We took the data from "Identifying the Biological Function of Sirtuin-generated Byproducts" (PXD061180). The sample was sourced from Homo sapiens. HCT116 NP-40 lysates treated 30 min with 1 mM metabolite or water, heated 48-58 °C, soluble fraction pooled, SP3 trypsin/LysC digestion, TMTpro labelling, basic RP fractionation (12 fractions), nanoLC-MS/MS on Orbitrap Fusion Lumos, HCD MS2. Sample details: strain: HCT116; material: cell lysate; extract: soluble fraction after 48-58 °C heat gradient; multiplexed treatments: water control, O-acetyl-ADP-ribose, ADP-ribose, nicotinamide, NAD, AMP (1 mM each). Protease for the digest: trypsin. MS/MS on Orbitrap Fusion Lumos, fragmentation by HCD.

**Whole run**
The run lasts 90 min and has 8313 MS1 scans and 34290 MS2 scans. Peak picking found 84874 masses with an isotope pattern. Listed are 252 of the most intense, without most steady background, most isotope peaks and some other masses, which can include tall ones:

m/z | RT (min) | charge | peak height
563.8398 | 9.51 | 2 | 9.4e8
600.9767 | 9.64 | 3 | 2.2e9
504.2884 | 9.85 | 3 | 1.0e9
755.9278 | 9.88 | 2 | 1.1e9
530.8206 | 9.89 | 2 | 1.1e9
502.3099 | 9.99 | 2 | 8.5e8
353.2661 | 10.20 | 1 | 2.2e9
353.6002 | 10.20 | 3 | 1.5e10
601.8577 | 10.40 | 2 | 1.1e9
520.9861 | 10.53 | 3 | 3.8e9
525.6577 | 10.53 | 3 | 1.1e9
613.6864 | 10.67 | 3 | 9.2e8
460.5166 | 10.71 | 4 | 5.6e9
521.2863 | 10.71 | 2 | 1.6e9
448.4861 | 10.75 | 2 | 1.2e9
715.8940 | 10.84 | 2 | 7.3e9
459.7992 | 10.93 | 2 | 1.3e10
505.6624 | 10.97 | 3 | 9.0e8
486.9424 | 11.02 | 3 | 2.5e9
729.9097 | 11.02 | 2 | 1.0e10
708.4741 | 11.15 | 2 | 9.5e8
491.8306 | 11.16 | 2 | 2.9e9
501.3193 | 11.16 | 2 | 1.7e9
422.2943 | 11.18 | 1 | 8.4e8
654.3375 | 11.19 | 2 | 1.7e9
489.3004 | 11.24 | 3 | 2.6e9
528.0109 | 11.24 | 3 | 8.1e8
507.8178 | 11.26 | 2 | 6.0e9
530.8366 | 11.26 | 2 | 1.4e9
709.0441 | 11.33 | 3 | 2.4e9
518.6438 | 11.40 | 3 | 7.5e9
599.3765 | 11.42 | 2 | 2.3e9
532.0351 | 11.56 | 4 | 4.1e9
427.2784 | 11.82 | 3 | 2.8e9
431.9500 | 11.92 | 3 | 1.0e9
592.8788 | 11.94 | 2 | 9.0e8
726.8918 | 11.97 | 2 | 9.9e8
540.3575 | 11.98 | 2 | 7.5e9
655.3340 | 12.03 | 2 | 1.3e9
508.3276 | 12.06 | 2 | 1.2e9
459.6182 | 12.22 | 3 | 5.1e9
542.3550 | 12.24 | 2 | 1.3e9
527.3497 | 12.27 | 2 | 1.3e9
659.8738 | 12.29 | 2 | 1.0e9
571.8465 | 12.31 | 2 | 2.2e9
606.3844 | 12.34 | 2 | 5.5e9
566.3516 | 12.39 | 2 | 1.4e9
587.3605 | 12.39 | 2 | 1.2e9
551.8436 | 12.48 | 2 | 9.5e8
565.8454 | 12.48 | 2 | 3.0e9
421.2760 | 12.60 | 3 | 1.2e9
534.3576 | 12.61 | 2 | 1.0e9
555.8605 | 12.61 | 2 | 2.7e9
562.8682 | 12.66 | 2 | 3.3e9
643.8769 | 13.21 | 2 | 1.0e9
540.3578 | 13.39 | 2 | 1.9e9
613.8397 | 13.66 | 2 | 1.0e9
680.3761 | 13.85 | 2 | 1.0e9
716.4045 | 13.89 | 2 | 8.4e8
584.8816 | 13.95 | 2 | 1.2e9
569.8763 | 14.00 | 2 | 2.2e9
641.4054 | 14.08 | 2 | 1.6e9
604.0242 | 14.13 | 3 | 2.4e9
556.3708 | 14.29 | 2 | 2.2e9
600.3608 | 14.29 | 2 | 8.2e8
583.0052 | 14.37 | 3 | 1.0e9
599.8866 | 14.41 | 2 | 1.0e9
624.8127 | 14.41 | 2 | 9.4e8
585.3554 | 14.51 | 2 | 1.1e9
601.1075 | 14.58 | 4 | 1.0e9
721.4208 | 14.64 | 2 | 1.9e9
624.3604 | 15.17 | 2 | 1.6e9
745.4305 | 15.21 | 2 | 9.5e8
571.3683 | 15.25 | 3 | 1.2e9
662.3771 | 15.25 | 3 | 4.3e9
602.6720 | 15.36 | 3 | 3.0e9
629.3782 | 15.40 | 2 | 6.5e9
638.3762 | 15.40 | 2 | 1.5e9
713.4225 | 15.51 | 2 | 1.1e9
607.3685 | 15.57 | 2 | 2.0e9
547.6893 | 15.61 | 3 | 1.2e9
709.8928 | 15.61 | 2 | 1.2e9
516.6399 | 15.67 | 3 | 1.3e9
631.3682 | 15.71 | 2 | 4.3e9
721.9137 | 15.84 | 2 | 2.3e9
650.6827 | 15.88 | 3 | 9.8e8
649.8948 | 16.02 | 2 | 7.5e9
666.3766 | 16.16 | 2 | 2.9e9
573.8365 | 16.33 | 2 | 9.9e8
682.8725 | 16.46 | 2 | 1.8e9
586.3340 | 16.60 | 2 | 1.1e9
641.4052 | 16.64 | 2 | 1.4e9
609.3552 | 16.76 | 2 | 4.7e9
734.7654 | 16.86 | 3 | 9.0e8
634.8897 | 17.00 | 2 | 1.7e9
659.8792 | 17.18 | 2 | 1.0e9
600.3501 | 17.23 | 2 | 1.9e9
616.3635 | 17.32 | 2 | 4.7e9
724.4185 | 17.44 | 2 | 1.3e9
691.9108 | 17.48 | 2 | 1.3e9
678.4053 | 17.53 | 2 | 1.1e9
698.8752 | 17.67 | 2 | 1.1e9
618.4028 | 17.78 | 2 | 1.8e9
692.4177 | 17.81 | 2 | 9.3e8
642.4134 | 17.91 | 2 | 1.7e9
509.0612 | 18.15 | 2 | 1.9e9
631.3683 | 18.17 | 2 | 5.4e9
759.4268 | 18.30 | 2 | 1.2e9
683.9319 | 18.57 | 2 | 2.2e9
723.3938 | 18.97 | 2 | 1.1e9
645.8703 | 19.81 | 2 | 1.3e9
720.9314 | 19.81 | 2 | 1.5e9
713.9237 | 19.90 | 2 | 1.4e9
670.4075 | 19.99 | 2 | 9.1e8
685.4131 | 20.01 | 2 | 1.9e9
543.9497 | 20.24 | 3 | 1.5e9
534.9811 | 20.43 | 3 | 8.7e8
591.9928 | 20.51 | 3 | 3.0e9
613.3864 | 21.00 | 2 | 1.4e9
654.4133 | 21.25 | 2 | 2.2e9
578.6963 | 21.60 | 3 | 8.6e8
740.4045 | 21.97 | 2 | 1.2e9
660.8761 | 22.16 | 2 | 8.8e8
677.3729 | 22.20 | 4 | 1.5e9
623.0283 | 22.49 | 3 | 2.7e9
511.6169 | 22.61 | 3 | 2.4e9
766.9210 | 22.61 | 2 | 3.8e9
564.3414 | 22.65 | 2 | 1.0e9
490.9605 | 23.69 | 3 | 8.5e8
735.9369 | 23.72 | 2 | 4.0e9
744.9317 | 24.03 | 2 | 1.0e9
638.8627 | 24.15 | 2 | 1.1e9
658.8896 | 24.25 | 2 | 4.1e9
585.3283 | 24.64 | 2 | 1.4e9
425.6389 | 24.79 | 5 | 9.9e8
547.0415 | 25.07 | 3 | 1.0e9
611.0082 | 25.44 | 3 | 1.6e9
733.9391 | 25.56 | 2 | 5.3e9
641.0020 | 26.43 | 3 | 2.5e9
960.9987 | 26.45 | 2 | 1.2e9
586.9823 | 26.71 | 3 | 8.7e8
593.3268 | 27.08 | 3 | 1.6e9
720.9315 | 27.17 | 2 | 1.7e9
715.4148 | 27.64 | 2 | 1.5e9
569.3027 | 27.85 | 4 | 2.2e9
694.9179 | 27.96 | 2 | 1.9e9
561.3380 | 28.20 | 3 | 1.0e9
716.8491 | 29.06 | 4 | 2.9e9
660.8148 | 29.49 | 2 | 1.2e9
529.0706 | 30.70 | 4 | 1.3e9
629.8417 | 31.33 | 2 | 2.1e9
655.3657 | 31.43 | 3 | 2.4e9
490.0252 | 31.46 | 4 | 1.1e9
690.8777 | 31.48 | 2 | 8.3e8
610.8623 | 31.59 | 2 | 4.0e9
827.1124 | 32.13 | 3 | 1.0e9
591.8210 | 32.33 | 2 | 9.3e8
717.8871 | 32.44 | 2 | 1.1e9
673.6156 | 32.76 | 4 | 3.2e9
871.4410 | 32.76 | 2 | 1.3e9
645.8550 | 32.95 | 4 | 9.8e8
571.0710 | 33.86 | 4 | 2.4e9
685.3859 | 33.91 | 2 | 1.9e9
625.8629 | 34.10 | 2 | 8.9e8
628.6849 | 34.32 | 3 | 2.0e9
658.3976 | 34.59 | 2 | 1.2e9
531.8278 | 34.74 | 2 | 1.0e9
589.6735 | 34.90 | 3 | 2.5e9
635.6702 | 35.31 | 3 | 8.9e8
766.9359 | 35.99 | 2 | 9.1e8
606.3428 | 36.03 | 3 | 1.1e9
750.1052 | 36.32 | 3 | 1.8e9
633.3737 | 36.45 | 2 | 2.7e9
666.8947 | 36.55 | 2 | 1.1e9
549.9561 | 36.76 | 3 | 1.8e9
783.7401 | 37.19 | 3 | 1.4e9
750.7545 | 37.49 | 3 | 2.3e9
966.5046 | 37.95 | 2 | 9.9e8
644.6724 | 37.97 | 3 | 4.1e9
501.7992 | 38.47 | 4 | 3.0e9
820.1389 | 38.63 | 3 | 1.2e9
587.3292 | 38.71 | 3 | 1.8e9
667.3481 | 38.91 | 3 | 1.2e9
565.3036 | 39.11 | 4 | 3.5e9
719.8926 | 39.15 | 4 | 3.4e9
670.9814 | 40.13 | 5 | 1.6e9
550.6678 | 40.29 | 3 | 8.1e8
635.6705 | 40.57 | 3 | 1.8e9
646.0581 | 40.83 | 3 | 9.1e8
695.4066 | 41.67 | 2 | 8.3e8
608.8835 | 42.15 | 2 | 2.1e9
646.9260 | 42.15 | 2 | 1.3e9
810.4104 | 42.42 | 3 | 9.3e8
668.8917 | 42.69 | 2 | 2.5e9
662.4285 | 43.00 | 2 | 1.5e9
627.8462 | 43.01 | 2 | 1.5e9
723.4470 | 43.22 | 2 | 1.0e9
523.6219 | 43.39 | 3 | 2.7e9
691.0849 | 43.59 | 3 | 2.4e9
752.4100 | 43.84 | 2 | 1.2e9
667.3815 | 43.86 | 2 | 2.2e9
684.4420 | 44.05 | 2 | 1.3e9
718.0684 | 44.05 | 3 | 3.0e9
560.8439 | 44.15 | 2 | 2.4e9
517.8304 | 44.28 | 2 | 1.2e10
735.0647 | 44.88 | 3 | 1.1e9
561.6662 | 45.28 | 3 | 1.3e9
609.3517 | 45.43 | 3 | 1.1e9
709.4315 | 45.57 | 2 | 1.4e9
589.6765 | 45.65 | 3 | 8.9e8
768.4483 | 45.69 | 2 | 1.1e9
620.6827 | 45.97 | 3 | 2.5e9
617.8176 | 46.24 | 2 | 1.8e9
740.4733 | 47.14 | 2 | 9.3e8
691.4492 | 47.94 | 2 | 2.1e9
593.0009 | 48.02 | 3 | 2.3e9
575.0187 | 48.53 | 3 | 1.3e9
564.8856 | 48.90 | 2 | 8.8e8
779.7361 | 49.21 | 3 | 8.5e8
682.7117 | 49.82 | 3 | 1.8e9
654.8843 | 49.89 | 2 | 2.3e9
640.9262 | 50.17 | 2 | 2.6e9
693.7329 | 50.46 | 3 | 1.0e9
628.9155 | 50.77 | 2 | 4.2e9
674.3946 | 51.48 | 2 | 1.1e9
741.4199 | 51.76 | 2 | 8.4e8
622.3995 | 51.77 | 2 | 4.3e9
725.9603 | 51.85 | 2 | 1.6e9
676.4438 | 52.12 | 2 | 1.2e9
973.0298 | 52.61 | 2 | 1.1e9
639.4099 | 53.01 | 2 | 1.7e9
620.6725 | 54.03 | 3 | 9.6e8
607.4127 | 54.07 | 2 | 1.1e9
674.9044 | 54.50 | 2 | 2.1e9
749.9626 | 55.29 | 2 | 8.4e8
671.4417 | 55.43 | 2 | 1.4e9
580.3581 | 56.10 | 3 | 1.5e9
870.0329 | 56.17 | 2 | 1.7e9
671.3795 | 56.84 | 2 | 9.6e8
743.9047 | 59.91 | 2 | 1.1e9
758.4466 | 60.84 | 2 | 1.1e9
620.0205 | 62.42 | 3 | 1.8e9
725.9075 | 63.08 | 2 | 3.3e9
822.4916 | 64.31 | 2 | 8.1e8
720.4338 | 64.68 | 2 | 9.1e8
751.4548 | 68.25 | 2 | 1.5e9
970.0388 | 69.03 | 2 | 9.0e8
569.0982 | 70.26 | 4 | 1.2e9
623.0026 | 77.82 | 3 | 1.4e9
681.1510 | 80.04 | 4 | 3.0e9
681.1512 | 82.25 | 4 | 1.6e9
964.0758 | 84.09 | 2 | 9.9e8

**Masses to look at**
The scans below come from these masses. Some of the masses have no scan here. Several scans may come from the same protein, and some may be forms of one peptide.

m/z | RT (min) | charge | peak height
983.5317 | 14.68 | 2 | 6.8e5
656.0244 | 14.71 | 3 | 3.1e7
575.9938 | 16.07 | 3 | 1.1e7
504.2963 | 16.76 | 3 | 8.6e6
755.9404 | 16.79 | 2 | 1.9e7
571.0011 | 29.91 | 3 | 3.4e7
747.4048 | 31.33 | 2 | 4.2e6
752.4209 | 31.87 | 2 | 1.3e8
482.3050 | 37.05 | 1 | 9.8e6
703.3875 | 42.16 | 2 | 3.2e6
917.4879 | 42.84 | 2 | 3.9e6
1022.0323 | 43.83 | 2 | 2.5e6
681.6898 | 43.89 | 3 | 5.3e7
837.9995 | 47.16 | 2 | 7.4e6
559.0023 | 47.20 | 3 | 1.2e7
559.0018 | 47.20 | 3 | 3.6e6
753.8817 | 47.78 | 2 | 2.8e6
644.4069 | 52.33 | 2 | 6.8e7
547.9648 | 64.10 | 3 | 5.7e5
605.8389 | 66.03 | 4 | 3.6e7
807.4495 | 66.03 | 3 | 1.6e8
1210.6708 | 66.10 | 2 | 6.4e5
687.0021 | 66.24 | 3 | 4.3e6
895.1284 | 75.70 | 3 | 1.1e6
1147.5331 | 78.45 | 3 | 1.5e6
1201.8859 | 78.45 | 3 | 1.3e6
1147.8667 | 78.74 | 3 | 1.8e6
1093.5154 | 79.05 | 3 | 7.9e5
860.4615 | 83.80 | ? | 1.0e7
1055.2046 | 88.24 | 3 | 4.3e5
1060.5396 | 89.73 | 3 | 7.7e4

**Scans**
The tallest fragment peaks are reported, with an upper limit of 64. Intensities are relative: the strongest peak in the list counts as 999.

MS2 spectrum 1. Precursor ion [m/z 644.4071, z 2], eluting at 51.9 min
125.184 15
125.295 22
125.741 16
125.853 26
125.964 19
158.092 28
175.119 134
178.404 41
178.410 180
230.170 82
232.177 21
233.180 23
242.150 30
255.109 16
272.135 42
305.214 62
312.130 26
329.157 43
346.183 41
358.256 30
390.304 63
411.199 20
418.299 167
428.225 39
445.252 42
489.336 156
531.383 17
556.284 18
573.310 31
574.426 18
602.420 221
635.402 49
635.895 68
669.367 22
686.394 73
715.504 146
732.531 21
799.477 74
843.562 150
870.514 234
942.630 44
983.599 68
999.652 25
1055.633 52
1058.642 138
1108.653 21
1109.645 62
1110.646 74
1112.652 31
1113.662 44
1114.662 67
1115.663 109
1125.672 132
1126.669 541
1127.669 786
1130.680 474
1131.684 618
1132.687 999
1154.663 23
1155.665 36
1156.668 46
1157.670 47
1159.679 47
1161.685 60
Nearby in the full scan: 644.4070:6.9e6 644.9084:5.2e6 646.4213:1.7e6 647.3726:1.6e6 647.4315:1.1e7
Fragment ions: y1 = 175.119; y3 = 346.183; y4 = 445.252; y5 = 573.310; y6 = 686.394; y7 = 799.477; y8 = 870.514; b1 = 418.299; b2 = 489.336; b3 = 602.420; b4 = 715.504; b5 = 843.562; b6 = 942.630; b7 = 999.652; y1-NH3 = 158.092; y2-NH3 = 272.135; y3-NH3 = 329.157; y4-NH3 = 428.225; y5-NH3 = 556.284; y6-NH3 = 669.367; a1 = 390.304; a3 = 574.426; precursor-H2O++ = 635.402; precursor-NH3++ = 635.895; cleaved tag = 305.214
Proposed peptide: [TMTpro]-LAILQVGNR
Match confidence: confident, 99%

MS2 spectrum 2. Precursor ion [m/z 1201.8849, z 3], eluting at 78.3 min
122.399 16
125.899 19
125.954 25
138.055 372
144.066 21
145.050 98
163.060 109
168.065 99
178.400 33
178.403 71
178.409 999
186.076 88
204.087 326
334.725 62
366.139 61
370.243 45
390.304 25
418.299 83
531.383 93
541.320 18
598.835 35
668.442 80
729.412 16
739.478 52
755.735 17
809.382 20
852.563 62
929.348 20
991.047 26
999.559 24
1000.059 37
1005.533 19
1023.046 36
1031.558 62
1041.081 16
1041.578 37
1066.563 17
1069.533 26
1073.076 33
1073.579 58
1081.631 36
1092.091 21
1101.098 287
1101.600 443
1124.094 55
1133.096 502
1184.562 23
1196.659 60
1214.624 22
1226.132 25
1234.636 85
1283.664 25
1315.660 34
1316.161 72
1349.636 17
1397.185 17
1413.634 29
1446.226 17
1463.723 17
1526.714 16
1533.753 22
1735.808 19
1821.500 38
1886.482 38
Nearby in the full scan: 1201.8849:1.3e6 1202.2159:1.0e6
Fragment ions: b1 = 418.299; b2 = 531.383; b3 = 668.442; b3++ = 334.725; b4 = 739.478; b4++ = 370.243; b5 = 852.563; b8 = 1081.631; b8++ = 541.320; b9 = 1196.659; b9++ = 598.835; a1 = 390.304; oxonium HexNAc fragment = 138.055; oxonium HexNAc fragment = 144.066; oxonium HexNAc-2H2O = 168.065; oxonium HexNAc-H2O = 186.076; oxonium HexNAc = 204.087; oxonium HexHexNAc = 366.139; Y1+++ = 755.735; Y0++ = 1031.558; Y1++ = 1133.096; Y2++ = 1234.636; Y3++ = 1315.660; Y3++ M+1 = 1316.161
Proposed peptide: [TMTpro]-LLHALGGDDFLGM[Oxidation]LN[Glycan:HexNAc2Hex7]R isolated at M+1
Match confidence: fairly confident, 90%

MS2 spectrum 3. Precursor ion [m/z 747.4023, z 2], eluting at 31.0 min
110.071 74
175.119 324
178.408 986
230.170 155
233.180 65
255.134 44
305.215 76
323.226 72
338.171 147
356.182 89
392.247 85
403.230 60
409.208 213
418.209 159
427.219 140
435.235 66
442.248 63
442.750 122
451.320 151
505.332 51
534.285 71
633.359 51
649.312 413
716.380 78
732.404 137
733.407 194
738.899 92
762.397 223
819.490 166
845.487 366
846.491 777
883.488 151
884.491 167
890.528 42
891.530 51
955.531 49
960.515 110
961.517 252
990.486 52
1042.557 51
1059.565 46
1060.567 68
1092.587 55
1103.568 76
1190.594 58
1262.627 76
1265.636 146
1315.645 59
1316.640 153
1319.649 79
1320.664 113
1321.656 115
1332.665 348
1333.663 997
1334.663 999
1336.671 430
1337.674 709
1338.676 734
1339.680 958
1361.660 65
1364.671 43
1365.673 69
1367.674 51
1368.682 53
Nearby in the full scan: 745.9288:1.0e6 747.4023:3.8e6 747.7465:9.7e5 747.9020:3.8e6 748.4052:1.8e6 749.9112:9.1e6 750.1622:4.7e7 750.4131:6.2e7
Fragment ions: y1 = 175.119; y3 = 435.235; y6 = 732.404; y7 = 845.487; y8 = 960.515; b3 = 534.285; b4 = 649.312; b5 = 762.397; b8 = 1059.565; y3-NH3 = 418.209; cleaved tag = 305.215
Proposed peptide: [TMTpro]-GGDDIPLSPYR
Match confidence: confident, 99%

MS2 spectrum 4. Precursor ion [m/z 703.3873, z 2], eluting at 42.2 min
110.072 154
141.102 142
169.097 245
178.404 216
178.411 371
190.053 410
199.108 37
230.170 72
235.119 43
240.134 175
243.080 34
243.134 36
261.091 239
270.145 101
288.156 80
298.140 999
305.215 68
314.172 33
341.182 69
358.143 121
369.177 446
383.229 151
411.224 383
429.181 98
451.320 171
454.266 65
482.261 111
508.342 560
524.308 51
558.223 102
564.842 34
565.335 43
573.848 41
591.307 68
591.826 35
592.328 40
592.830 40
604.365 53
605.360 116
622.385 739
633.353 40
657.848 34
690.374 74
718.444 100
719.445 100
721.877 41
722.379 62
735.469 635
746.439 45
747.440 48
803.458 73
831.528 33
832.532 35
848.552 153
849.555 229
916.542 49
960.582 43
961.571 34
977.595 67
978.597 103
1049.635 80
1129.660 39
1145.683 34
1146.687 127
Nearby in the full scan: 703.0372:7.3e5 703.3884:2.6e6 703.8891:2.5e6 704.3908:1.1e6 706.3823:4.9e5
Fragment ions: y1 = 451.320; y2 = 508.342; y3 = 622.385; y4 = 735.469; y5 = 848.552; y6 = 977.595; y8 = 1145.683; b1 = 190.053; b2 = 261.091; b3 = 358.143; b4 = 429.181; b5 = 558.223; y3-NH3 = 605.360; y4-NH3 = 718.444; y5-NH3 = 831.528; b2-H2O = 243.080; int APA = 240.134; int PAE = 298.140; int AEI = 314.172; int APAE = 369.177; int PAEI = 411.224; int PAEIL = 524.308; cleaved tag = 305.215; y5-NH3 M+1 = 832.532
Proposed peptide: [Acetyl]-M[Oxidation]APAEILNGK[TMTpro]
Match confidence: confident, 99%

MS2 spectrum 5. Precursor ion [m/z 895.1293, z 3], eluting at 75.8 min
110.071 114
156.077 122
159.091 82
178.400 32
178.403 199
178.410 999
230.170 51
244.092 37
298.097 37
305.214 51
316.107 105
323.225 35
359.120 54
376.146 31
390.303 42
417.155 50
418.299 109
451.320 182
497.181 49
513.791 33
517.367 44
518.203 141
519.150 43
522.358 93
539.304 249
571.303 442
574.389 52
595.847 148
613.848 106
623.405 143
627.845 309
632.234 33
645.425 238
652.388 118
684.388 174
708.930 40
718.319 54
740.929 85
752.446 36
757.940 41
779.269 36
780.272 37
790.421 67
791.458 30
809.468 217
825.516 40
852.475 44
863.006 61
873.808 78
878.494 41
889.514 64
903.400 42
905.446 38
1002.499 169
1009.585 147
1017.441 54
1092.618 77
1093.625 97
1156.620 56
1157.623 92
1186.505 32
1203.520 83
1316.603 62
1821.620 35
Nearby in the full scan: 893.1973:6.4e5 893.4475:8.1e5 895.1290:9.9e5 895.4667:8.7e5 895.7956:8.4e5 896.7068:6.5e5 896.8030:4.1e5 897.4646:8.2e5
Fragment ions: y1 = 156.077; y2 = 316.107; y3 = 417.155; y4 = 518.203; y6 = 718.319; y8 = 903.400; y9 = 1017.441; y10 = 1203.520; y11 = 1316.603; b1 = 418.299; b2 = 517.367; b3 = 574.389; b4 = 645.425; b6 = 889.514; b7++ = 513.791; b8++ = 571.303; b9++ = 627.845; b10++ = 684.388; b11++ = 740.929; y2-H2O = 298.097; y10-NH3 = 1186.505; b6-CH4SO = 825.516; a1 = 390.303; int PM[Oxidation]HD = 497.181; imm(H) = 110.071; imm(W) = 159.091; cleaved tag = 305.214
Proposed peptide: [TMTpro]-IVGAPM[Oxidation]HDLLLWNNATVTTC[Carbamidomethyl]H
Match confidence: confident, 98%

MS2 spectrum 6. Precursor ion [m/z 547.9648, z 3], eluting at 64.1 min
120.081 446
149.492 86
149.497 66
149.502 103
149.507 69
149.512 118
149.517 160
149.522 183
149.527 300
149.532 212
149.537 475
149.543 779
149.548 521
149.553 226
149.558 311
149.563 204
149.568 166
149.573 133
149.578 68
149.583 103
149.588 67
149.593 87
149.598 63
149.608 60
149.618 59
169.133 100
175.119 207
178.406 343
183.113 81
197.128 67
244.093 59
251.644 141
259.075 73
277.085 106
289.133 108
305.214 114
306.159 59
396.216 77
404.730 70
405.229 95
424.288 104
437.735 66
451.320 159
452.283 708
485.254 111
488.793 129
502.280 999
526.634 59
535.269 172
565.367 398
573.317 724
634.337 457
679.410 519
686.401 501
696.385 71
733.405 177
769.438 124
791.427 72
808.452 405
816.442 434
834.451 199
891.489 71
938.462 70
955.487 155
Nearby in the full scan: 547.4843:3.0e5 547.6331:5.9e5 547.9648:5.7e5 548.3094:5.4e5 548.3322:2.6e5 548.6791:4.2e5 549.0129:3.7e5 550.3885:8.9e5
Fragment ions: y1 = 175.119; y2 = 306.159; y3 = 405.229; y4 = 502.280; y4++ = 251.644; y5 = 573.317; y6 = 686.401; b1 = 452.283; b2 = 565.367; b3 = 679.410; b4 = 808.452; b5 = 955.487; y2-NH3 = 289.133; y4-NH3 = 485.254; y7-CH4SO = 769.438; b4-NH3 = 791.427; b5-CH4SO = 891.489; b5-NH3 = 938.462; a1 = 424.288; int PV-CO = 169.133; int PV = 197.128; int NE = 244.093; int EM[Oxidation]-H2O = 259.075; int EM[Oxidation] = 277.085; imm(F) = 120.081; cleaved tag = 305.214
Proposed peptide: [TMTpro]-FLNEM[Oxidation]IAPVMR isolated at M+1
Match confidence: confident, 99%

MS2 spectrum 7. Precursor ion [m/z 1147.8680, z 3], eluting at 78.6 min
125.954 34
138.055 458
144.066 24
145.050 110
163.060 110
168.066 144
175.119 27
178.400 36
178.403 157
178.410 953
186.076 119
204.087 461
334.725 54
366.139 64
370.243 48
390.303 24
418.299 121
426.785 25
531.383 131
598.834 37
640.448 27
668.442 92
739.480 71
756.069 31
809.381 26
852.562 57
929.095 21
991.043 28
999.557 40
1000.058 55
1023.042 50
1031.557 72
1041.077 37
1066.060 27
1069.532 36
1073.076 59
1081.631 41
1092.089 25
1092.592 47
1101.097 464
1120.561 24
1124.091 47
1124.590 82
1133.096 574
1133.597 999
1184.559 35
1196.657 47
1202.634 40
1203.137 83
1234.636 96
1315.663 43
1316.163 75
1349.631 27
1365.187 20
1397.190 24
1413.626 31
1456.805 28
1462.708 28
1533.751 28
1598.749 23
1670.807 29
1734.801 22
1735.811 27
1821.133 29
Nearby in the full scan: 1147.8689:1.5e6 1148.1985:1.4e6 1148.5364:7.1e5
Fragment ions: y1 = 175.119; b1 = 418.299; b2 = 531.383; b3 = 668.442; b3++ = 334.725; b4 = 739.480; b4++ = 370.243; b5 = 852.562; b5++ = 426.785; b8 = 1081.631; b9 = 1196.657; b9++ = 598.834; b11 = 1456.805; a1 = 390.303; a3 = 640.448; oxonium HexNAc fragment = 138.055; oxonium HexNAc fragment = 144.066; oxonium HexNAc-2H2O = 168.066; oxonium HexNAc-H2O = 186.076; oxonium HexNAc = 204.087; oxonium HexHexNAc = 366.139; Y0++ = 1031.557; Y1++ = 1133.096; Y2++ = 1234.636; Y3++ = 1315.663; Y1++ M+1 = 1133.597; Y3++ M+1 = 1316.163
Proposed peptide: [TMTpro]-LLHALGGDDFLGM[Oxidation]LN[Glycan:HexNAc2Hex6]R isolated at M+1
Match confidence: fairly confident, 90%

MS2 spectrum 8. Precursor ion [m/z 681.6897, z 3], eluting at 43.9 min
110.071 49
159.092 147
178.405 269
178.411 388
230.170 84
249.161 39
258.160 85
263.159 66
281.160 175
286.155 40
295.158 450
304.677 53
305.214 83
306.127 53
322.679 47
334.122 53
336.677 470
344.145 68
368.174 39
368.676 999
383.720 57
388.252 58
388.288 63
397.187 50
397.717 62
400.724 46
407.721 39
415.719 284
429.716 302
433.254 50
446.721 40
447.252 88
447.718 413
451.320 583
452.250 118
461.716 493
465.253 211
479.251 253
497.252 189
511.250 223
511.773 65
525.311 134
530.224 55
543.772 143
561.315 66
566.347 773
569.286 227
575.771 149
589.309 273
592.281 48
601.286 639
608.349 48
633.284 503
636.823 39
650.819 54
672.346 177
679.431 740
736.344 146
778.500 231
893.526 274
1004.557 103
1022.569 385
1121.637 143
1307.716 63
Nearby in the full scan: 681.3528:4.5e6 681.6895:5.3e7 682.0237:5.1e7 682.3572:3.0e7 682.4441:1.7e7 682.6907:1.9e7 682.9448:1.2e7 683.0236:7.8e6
Fragment ions: y1 = 451.320; y2 = 566.347; y3 = 679.431; y4 = 778.500; y5 = 893.526; y6 = 1022.569; y7 = 1121.637; y8 = 1307.716; b1 = 452.250; b2 = 589.309; b2++ = 295.158; b3 = 736.344; b3++ = 368.676; b4++ = 461.716; b5++ = 511.250; b6++ = 575.771; b7++ = 633.284; y6-H2O = 1004.557; b2-CH4SO = 525.311; b2-H2O++ = 286.155; b3-CH4SO = 672.346; int M[Oxidation]W-CO = 306.127; int M[Oxidation]W = 334.122; int VED = 344.145; int WVED = 530.224; imm(H) = 110.071; imm(W) = 159.092; cleaved tag = 305.214
Proposed peptide: [TMTpro]-M[Oxidation]HM[Oxidation]WVEDVLDK[TMTpro]
Match confidence: confident, 99%

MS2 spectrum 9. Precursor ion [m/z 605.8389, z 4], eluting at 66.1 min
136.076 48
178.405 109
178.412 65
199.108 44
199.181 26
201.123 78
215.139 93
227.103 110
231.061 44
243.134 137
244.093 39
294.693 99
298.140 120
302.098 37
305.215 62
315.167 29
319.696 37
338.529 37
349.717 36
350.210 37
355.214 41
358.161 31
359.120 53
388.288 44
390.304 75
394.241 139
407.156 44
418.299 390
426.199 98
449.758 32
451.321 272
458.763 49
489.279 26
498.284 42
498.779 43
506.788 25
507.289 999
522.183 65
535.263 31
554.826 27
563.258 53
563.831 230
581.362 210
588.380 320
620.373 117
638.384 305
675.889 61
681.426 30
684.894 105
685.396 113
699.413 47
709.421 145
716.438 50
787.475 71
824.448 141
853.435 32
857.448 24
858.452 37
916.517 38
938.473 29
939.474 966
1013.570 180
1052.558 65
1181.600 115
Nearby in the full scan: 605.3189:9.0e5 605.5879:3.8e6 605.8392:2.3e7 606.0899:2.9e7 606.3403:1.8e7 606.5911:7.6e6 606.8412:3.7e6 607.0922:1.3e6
Fragment ions: y1 = 451.321; y2 = 588.380; y2++ = 294.693; y3 = 716.438; y4 = 787.475; y4++ = 394.241; y5 = 916.517; y5++ = 458.763; y6 = 1013.570; y6++ = 507.289; y6+++ = 338.529; y7++ = 563.831; y8++ = 620.373; y9++ = 684.894; b1 = 418.299; b2 = 581.362; b3 = 638.384; b4 = 709.421; b5 = 824.448; b6 = 939.474; b7 = 1052.558; b8 = 1181.600; y3-NH3 = 699.413; y3-NH3++ = 350.210; y5-H2O++ = 449.758; y6-H2O++ = 498.284; y6-NH3++ = 498.779; y7-H2O++ = 554.826; y9-H2O++ = 675.889; a1 = 390.304; a4 = 681.426; int PE-CO = 199.108; int IE-CO = 215.139; int PE = 227.103; int DD = 231.061; int IE = 243.134; int GAD = 244.093; int PEA = 298.140; int ADD = 302.098; int DIE = 358.161; int GADD = 359.120; int YGAD = 407.156; int PEAQ = 426.199; int PEAQH = 563.258; imm(Y) = 136.076; cleaved tag = 305.215; y9++ M+1 = 685.396
Proposed peptide: [TMTpro]-IYGADDIELLPEAQHK[TMTpro]
Match confidence: confident, 99%

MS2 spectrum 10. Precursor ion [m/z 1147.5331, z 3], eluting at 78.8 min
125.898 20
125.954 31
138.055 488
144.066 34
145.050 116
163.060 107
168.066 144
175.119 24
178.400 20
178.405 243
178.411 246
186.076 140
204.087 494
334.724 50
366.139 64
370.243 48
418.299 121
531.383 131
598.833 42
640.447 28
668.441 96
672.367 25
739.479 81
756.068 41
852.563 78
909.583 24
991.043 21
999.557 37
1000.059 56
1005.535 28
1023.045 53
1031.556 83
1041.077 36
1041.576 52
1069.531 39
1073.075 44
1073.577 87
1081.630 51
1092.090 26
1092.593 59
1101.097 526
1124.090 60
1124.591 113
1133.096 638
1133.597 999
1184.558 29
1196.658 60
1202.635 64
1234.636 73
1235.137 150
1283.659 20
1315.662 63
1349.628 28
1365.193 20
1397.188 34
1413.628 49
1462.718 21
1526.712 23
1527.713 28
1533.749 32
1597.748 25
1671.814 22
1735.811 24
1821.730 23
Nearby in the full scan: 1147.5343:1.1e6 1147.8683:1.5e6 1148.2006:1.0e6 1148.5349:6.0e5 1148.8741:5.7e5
Fragment ions: y1 = 175.119; b1 = 418.299; b2 = 531.383; b3 = 668.441; b3++ = 334.724; b4 = 739.479; b4++ = 370.243; b5 = 852.563; b6 = 909.583; b8 = 1081.630; b9 = 1196.658; b9++ = 598.833; b10++ = 672.367; a3 = 640.447; oxonium HexNAc fragment = 138.055; oxonium HexNAc fragment = 144.066; oxonium HexNAc-2H2O = 168.066; oxonium HexNAc-H2O = 186.076; oxonium HexNAc = 204.087; oxonium HexHexNAc = 366.139; Y0++ = 1031.556; Y1++ = 1133.096; Y2++ = 1234.636; Y3++ = 1315.662; Y1++ M+1 = 1133.597; Y2++ M+1 = 1235.137
Proposed peptide: [TMTpro]-LLHALGGDDFLGM[Oxidation]LN[Glycan:HexNAc2Hex6]R
Match confidence: fairly confident, 90%

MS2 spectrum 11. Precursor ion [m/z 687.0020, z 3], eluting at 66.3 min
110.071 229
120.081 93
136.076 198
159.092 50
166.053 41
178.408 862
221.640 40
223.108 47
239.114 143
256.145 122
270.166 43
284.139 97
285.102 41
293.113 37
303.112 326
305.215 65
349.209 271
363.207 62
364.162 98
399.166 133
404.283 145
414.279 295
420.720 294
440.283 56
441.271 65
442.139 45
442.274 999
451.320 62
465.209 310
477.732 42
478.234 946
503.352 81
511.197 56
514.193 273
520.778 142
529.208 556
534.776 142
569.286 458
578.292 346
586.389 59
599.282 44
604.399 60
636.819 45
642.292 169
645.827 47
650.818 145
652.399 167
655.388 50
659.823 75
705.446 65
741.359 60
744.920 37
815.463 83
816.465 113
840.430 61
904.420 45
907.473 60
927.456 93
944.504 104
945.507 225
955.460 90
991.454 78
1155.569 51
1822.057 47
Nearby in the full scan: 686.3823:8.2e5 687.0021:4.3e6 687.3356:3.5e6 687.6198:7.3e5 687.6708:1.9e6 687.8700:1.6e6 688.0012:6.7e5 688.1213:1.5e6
Fragment ions: no assignments
Proposed peptide: none found

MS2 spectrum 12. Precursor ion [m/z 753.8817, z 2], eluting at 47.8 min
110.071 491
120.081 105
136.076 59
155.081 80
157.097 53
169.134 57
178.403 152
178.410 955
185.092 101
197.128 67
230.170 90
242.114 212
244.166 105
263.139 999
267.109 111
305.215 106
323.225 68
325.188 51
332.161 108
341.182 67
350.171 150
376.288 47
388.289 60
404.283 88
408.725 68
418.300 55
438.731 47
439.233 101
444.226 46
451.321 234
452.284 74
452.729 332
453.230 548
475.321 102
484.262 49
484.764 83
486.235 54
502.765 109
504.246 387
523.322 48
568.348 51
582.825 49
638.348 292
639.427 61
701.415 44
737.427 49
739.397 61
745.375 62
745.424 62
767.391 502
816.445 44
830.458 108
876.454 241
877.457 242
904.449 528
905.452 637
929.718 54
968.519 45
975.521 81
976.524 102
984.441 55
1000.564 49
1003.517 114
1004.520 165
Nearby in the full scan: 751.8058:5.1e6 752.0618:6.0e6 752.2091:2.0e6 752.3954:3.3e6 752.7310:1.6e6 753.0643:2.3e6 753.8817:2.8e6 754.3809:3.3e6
Fragment ions: y2 = 263.139; y3 = 350.171; y5 = 504.246; y9 = 984.441; b1 = 452.284; b2 = 523.322; b3 = 638.348; b4 = 767.391; b5 = 904.449; b5++ = 452.729; b6 = 1003.517; y3-H2O = 332.161; y5-H2O = 486.235; a4 = 739.397; a5 = 876.454; a6 = 975.521; precursor-NH3++ = 745.375; int PG = 155.081; int SP-CO = 157.097; int VP-CO = 169.134; int SP = 185.092; int VP = 197.128; int PGS = 242.114; int EH = 267.109; int VPGS = 341.182; imm(H) = 110.071; imm(F) = 120.081; cleaved tag = 305.215; a5 M+1 = 877.457
Proposed peptide: [TMTpro]-FADEHVPGSPF
Match confidence: confident, 99%

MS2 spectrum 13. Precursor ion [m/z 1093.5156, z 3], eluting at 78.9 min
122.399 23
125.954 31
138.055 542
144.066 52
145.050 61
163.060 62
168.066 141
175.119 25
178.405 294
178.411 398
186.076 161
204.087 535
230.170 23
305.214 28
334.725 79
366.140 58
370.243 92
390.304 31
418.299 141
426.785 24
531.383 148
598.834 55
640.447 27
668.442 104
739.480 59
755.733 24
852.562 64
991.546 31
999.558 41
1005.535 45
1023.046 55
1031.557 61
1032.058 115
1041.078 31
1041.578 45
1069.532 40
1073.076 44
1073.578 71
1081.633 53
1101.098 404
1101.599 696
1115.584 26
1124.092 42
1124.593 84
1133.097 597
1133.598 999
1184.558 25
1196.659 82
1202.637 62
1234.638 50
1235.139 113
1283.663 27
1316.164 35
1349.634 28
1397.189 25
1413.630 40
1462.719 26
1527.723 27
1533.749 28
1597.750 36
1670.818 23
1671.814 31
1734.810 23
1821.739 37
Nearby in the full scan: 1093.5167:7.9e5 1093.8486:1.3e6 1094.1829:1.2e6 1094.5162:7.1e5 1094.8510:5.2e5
Fragment ions: y1 = 175.119; b1 = 418.299; b2 = 531.383; b3 = 668.442; b3++ = 334.725; b4 = 739.480; b4++ = 370.243; b5 = 852.562; b5++ = 426.785; b8 = 1081.633; b9 = 1196.659; b9++ = 598.834; a1 = 390.304; a3 = 640.447; oxonium HexNAc fragment = 138.055; oxonium HexNAc fragment = 144.066; oxonium HexNAc-2H2O = 168.066; oxonium HexNAc-H2O = 186.076; oxonium HexNAc = 204.087; oxonium HexHexNAc = 366.140; Y1+++ = 755.733; Y0++ = 1031.557; Y1++ = 1133.097; Y2++ = 1234.638; cleaved tag = 305.214; Y0++ M+1 = 1032.058; Y1++ M+1 = 1133.598; Y2++ M+1 = 1235.139
Proposed peptide: [TMTpro]-LLHALGGDDFLGM[Oxidation]LN[Glycan:HexNAc2Hex5]R
Match confidence: fairly confident, 90%

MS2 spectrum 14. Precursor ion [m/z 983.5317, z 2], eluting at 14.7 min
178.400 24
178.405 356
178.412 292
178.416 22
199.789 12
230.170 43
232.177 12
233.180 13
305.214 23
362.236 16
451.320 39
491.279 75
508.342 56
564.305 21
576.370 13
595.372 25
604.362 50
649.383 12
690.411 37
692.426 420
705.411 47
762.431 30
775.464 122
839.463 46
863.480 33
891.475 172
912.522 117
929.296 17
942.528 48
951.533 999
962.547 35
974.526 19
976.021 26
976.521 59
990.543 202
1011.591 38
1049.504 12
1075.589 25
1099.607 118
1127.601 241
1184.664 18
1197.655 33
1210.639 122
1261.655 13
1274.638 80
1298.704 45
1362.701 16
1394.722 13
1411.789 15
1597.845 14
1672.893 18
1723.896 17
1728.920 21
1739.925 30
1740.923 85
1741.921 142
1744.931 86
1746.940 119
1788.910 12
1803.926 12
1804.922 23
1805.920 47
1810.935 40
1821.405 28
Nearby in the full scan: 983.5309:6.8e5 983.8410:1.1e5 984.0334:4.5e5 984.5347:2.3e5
Fragment ions: y1 = 451.320; y2 = 508.342; y3 = 595.372; y4 = 692.426; y5 = 839.463; y6 = 976.521; y7 = 1075.589; y9 = 1261.655; y10 = 1362.701; b1 = 362.236; b2 = 491.279; b3 = 604.362; b4 = 705.411; b5 = 762.431; b6 = 891.475; b7 = 990.543; b8 = 1127.601; b8++ = 564.305; b9 = 1274.638; y5-CH4SO = 775.464; y6-CH4SO = 912.522; y7-CH4SO = 1011.591; y9-CH4SO = 1197.655; y10-CH4SO = 1298.704; y11-CH4SO = 1411.789; b9-CH4SO = 1210.639; b11-CH4SO = 1394.722; a3 = 576.370; a6 = 863.480; a7 = 962.547; a8 = 1099.607; precursor-CH4SO++ = 951.533; precursor-H2O++ = 974.526; cleaved tag = 305.214
Proposed peptide: [TMTpro]-GEITGEVHM[Oxidation]PSGK[TMTpro]
Match confidence: confident, 99%

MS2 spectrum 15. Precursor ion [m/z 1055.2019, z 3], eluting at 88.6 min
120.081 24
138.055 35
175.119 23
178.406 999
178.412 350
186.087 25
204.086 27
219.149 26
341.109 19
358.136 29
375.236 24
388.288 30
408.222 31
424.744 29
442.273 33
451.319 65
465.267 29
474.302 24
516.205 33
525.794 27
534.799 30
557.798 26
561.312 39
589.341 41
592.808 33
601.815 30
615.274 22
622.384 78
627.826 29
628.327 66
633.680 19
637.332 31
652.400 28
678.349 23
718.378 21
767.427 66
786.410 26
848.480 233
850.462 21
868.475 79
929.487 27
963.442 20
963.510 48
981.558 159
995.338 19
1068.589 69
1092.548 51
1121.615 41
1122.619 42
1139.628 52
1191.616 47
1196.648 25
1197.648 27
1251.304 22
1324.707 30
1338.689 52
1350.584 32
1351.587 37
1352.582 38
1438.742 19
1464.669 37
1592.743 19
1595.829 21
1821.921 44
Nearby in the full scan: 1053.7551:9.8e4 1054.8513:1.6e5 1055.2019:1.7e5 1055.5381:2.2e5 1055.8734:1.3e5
Fragment ions: y1 = 451.319; y3 = 622.384; y5 = 848.480; y5++ = 424.744; y6 = 963.510; y7 = 1092.548; y8 = 1191.616; y9 = 1338.689; b3 = 652.400; b4 = 767.427; b5 = 868.475; b6 = 981.558; b7 = 1068.589; b8 = 1139.628; b9 = 1196.648; b10 = 1324.707; b13 = 1595.829; b5-H2O = 850.462; b8-H2O = 1121.615; int GQGD = 358.136; imm(F) = 120.081; b8-H2O M+1 = 1122.619; b9 M+1 = 1197.648
Proposed peptide: [TMTpro]-FTVDTISAGQGDVMVFVEDPEGNK[TMTpro]
Match confidence: fairly confident, 90%

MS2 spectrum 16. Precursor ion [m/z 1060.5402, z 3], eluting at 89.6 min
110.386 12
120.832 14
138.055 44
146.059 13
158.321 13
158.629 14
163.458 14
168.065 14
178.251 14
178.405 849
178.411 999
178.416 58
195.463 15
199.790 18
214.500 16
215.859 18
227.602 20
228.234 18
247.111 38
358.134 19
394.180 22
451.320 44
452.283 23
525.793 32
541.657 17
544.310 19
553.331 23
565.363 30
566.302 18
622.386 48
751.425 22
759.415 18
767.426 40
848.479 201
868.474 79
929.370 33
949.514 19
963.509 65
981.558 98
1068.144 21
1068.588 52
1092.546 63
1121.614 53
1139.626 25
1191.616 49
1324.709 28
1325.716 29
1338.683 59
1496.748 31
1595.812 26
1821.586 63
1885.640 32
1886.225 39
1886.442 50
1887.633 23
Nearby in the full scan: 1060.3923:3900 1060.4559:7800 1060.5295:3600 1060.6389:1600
Compared with scan 15, this peptide measures about 16.01 Da heavier. The peaks in common include that scan's b13, y1, y3, y5, y6, y7, y8 and y9.
Fragment ions: y1 = 451.320; y2 = 565.363; y3 = 622.386; y4 = 751.425; y5 = 848.479; y6 = 963.509; y7 = 1092.546; y8 = 1191.616; y9 = 1338.683; b1 = 452.283; b2 = 553.331; b4 = 767.426; b5 = 868.474; b6 = 981.558; b7 = 1068.588; b8 = 1139.626; b10 = 1324.709; b12 = 1496.748; b13 = 1595.812; b8-H2O = 1121.614; int GQGD = 358.134; int M[Oxidation]VF = 394.180; b10 M+1 = 1325.716
Proposed peptide: [TMTpro]-FTVDTISAGQGDVM[Oxidation]VFVEDPEGNK[TMTpro]
Match confidence: confident, 99%

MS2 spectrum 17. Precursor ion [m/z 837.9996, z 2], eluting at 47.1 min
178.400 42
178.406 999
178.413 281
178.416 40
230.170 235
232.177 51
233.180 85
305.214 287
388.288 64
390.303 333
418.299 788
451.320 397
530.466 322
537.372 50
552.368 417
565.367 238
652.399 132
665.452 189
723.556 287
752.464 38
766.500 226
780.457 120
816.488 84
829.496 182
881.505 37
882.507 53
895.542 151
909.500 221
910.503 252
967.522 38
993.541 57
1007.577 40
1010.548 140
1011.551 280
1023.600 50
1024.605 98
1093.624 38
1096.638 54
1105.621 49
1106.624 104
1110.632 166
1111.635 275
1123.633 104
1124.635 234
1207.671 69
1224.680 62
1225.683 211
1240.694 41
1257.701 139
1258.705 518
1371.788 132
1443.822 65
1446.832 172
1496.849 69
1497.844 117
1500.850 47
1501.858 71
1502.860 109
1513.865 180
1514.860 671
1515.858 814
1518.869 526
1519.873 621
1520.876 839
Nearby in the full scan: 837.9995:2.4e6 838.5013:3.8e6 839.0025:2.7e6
Fragment ions: y1 = 451.320; y2 = 552.368; y3 = 665.452; y4 = 766.500; y5 = 895.542; y6 = 1023.600; y7 = 1110.632; y8 = 1257.701; b1 = 418.299; b2 = 565.367; b3 = 652.399; b4 = 780.457; b5 = 909.500; b6 = 1010.548; b7 = 1123.633; b8 = 1224.680; b7-H2O = 1105.621; a1 = 390.303; a2 = 537.372; a4 = 752.464; a5 = 881.505; cleaved tag = 305.214; b5 M+1 = 910.503
Proposed peptide: [TMTpro]-IFSQETLTK[TMTpro]
Match confidence: confident, 99%

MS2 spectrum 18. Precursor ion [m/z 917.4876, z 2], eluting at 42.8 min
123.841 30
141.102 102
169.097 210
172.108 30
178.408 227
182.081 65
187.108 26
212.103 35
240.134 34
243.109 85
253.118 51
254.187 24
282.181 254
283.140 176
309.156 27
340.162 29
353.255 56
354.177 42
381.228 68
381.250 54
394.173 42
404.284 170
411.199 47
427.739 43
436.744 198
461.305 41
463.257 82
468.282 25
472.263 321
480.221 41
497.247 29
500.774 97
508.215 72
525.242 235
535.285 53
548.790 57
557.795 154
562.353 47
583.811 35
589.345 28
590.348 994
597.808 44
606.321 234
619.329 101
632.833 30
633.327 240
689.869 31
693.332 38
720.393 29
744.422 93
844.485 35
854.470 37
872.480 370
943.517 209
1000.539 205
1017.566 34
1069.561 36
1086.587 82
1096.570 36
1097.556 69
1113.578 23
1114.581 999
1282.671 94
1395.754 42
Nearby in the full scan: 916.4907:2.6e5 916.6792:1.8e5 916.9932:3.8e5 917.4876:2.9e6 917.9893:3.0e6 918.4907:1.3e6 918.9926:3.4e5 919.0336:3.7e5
Fragment ions: y1 = 182.081; y2 = 253.118; y7 = 720.393; b1 = 404.284; b2 = 461.305; b3 = 590.348; b5 = 744.422; b6 = 872.480; b7 = 943.517; b8 = 1000.539; b9 = 1114.581; b11 = 1282.671; b12 = 1395.754; b6-H2O = 854.470; b9-H2O = 1096.570; b9-NH3 = 1097.556; a3 = 562.353; a6 = 844.485; a9 = 1086.587; int PA-CO = 141.102; int PA = 169.097; int VS = 187.108; int NP = 212.103; int AGN = 243.109; int PAL = 282.181; int PGQ = 283.140; int AGNP = 340.162; int PGQA = 354.177; int PALV = 381.250; int PGQAG = 411.199; int PALVS = 468.282; int PGQAGN = 525.242
Proposed peptide: [TMTpro]-VGEPGQAGNPALVSAY
Match confidence: confident, 99%

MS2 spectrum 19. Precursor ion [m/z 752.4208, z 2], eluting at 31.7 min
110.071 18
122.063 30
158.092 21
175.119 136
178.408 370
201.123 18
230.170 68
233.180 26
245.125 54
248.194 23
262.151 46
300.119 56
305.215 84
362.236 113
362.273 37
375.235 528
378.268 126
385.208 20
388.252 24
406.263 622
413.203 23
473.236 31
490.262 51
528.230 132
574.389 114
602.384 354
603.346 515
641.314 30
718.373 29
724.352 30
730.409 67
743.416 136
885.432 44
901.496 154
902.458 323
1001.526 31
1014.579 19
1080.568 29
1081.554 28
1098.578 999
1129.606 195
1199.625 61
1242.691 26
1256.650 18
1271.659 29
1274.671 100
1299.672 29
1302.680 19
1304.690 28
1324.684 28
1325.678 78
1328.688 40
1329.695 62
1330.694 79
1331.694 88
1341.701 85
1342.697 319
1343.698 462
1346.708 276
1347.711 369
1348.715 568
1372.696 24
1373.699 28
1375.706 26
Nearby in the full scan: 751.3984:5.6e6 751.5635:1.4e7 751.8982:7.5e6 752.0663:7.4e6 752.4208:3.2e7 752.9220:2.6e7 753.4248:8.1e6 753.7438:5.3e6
Fragment ions: y1 = 175.119; y2 = 262.151; y3 = 375.235; y4 = 490.262; y5 = 603.346; y6 = 718.373; y8 = 902.458; y9 = 1001.526; y10 = 1098.578; b1 = 406.263; b3 = 602.384; b6 = 901.496; b7 = 1014.579; b8 = 1129.606; b9 = 1242.691; y1-NH3 = 158.092; y2-NH3 = 245.125; y4-NH3 = 473.236; y8-NH3 = 885.432; y10-H2O = 1080.568; y10-NH3 = 1081.554; a1 = 378.268; a3 = 574.389; precursor-H2O++ = 743.416; int IS = 201.123; int PSD = 300.119; int PSDI = 413.203; int PSDID = 528.230; int PSDIDI = 641.314; cleaved tag = 305.215
Proposed peptide: [TMTpro]-TPVPSDIDISR
Match confidence: confident, 99%

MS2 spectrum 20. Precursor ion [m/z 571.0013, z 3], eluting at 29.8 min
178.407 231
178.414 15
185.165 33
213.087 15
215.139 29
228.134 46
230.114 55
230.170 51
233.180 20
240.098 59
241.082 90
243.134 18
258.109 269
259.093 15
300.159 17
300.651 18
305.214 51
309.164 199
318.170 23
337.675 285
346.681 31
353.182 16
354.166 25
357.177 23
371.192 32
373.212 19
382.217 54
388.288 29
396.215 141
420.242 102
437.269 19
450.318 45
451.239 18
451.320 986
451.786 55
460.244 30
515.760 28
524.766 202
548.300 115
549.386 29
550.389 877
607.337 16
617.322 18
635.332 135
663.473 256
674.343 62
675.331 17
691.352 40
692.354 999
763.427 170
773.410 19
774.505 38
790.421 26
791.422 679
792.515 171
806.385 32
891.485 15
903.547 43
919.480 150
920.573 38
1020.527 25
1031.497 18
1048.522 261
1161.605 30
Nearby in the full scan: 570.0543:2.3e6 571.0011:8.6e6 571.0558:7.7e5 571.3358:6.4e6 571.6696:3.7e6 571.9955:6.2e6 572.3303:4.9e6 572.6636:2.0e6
Fragment ions: y1 = 451.320; y2 = 550.389; y3 = 663.473; y4 = 792.515; y5 = 920.573; b1 = 420.242; b2 = 548.300; b3 = 635.332; b4 = 692.354; b5 = 791.422; b6 = 919.480; b7 = 1048.522; b8 = 1161.605; y4-H2O = 774.505; y5-NH3 = 903.547; y5-H2O++ = 451.786; b3-H2O = 617.322; b4-H2O = 674.343; b4-NH3 = 675.331; b5-H2O = 773.410; b7-NH3 = 1031.497; a3 = 607.337; a5 = 763.427; a6 = 891.485; a7 = 1020.527; int EL-CO = 215.139; int VQ = 228.134; int QE-CO = 230.114; int QE-H2O = 240.098; int EL = 243.134; int QE = 258.109; int QEL-H2O = 353.182; int VQE = 357.177; int QEL = 371.192; cleaved tag = 305.214
Proposed peptide: [TMTpro]-DQSGVQELVK[TMTpro]
Match confidence: confident, 99%

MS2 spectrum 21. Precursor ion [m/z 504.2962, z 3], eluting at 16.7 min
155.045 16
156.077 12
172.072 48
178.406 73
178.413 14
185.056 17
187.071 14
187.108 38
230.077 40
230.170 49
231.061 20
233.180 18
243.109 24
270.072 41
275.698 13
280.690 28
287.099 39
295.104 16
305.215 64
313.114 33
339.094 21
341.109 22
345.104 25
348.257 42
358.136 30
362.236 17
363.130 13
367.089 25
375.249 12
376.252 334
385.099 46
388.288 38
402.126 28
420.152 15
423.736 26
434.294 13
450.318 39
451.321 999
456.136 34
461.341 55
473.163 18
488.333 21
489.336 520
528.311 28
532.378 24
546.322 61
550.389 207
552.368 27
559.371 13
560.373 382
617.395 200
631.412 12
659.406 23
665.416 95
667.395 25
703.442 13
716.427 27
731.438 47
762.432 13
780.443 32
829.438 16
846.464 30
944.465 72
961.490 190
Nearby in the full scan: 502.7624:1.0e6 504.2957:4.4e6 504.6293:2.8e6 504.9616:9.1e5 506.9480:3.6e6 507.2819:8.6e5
Fragment ions: y1 = 451.321; y2 = 550.389; y2++ = 275.698; y3 = 665.416; y4 = 780.443; b1 = 376.252; b2 = 489.336; b3 = 560.373; b4 = 617.395; b5 = 731.438; b6 = 846.464; b7 = 961.490; y1-NH3 = 434.294; y4-H2O = 762.432; b6-NH3 = 829.438; b7-NH3 = 944.465; a1 = 348.257; a2 = 461.341; a3 = 532.378; a5 = 703.442; int GN = 172.072; int ND = 230.077; int DD = 231.061; int AGN = 243.109; int GND = 287.099; int NDD = 345.104; int AGND = 358.136; int GNDD = 402.126; cleaved tag = 305.215
Proposed peptide: [TMTpro]-AIAGNDDVK[TMTpro]
Match confidence: confident, 99%

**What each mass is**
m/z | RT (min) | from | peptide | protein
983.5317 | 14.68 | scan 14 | [TMTpro]-GEITGEVHM[Oxidation]PSGK[TMTpro] | FLNB
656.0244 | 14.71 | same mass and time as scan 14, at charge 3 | [TMTpro]-GEITGEVHM[Oxidation]PSGK[TMTpro] | FLNB
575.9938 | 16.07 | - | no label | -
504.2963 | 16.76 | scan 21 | [TMTpro]-AIAGNDDVK[TMTpro] | ARMC6
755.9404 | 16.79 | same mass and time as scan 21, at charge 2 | [TMTpro]-AIAGNDDVK[TMTpro] | ARMC6
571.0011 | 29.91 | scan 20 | [TMTpro]-DQSGVQELVK[TMTpro] | ARMC6
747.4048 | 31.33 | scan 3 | [TMTpro]-GGDDIPLSPYR | FLNB
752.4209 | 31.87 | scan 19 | [TMTpro]-TPVPSDIDISR | MTHFD1
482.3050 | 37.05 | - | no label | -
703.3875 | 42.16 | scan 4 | [Acetyl]-M[Oxidation]APAEILNGK[TMTpro] | MTHFD1
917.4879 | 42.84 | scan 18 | [TMTpro]-VGEPGQAGNPALVSAY | FLNB
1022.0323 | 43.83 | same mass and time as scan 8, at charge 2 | [TMTpro]-M[Oxidation]HM[Oxidation]WVEDVLDK[TMTpro] | PCYOX1
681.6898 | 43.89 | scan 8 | [TMTpro]-M[Oxidation]HM[Oxidation]WVEDVLDK[TMTpro] | PCYOX1
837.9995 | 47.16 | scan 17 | [TMTpro]-IFSQETLTK[TMTpro] | PCYOX1
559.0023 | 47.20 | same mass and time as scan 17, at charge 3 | [TMTpro]-IFSQETLTK[TMTpro] | PCYOX1
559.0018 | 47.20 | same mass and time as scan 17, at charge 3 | [TMTpro]-IFSQETLTK[TMTpro] | PCYOX1
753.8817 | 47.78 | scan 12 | [TMTpro]-FADEHVPGSPF | FLNB
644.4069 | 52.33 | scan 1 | [TMTpro]-LAILQVGNR | MTHFD1
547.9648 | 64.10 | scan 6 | [TMTpro]-FLNEM[Oxidation]IAPVMR isolated at M+1 | PCYOX1
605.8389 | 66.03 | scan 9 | [TMTpro]-IYGADDIELLPEAQHK[TMTpro] | MTHFD1
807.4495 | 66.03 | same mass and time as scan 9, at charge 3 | [TMTpro]-IYGADDIELLPEAQHK[TMTpro] | MTHFD1
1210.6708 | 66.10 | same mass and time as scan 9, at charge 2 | [TMTpro]-IYGADDIELLPEAQHK[TMTpro] | MTHFD1
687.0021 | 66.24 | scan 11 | no label | -
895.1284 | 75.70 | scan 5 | [TMTpro]-IVGAPM[Oxidation]HDLLLWNNATVTTC[Carbamidomethyl]H | MTHFD1
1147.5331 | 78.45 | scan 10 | [TMTpro]-LLHALGGDDFLGM[Oxidation]LN[Glycan:HexNAc2Hex6]R | PCYOX1
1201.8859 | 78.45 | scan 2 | [TMTpro]-LLHALGGDDFLGM[Oxidation]LN[Glycan:HexNAc2Hex7]R isolated at M+1 | PCYOX1
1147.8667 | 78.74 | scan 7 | [TMTpro]-LLHALGGDDFLGM[Oxidation]LN[Glycan:HexNAc2Hex6]R isolated at M+1 | PCYOX1
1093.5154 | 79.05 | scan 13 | [TMTpro]-LLHALGGDDFLGM[Oxidation]LN[Glycan:HexNAc2Hex5]R | PCYOX1
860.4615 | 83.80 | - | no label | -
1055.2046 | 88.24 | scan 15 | [TMTpro]-FTVDTISAGQGDVMVFVEDPEGNK[TMTpro] | FLNB
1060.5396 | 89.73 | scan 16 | [TMTpro]-FTVDTISAGQGDVM[Oxidation]VFVEDPEGNK[TMTpro] | FLNB

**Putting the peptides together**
- Scans 1, 4, 5, 9 and 19: 5 peptides of C-1-tetrahydrofolate synthase, cytoplasmic (MTHFD1, P11586). These scans cover residues 1-10, 38-46, 176-196, 314-324 and 833-848 of its 935 residues.
- Scans 2, 6, 7, 8, 10, 13 and 17: 4 peptides of Prenylcysteine oxidase 1 (PCYOX1, Q9UHG3). These scans cover residues 152-162, 182-197, 212-222 and 407-415 of its 505 residues.
- Scans 3, 12, 14, 15, 16 and 18: 5 peptides of Filamin-B (FLNB, O75369). These scans cover residues 277-300, 1595-1605, 1758-1770, 2075-2085 and 2375-2390 of its 2602 residues.
- Scans 20 and 21: 2 peptides of Armadillo repeat-containing protein 6 (ARMC6, Q6NXE6). These scans cover residues 336-345 and 353-361 of its 501 residues.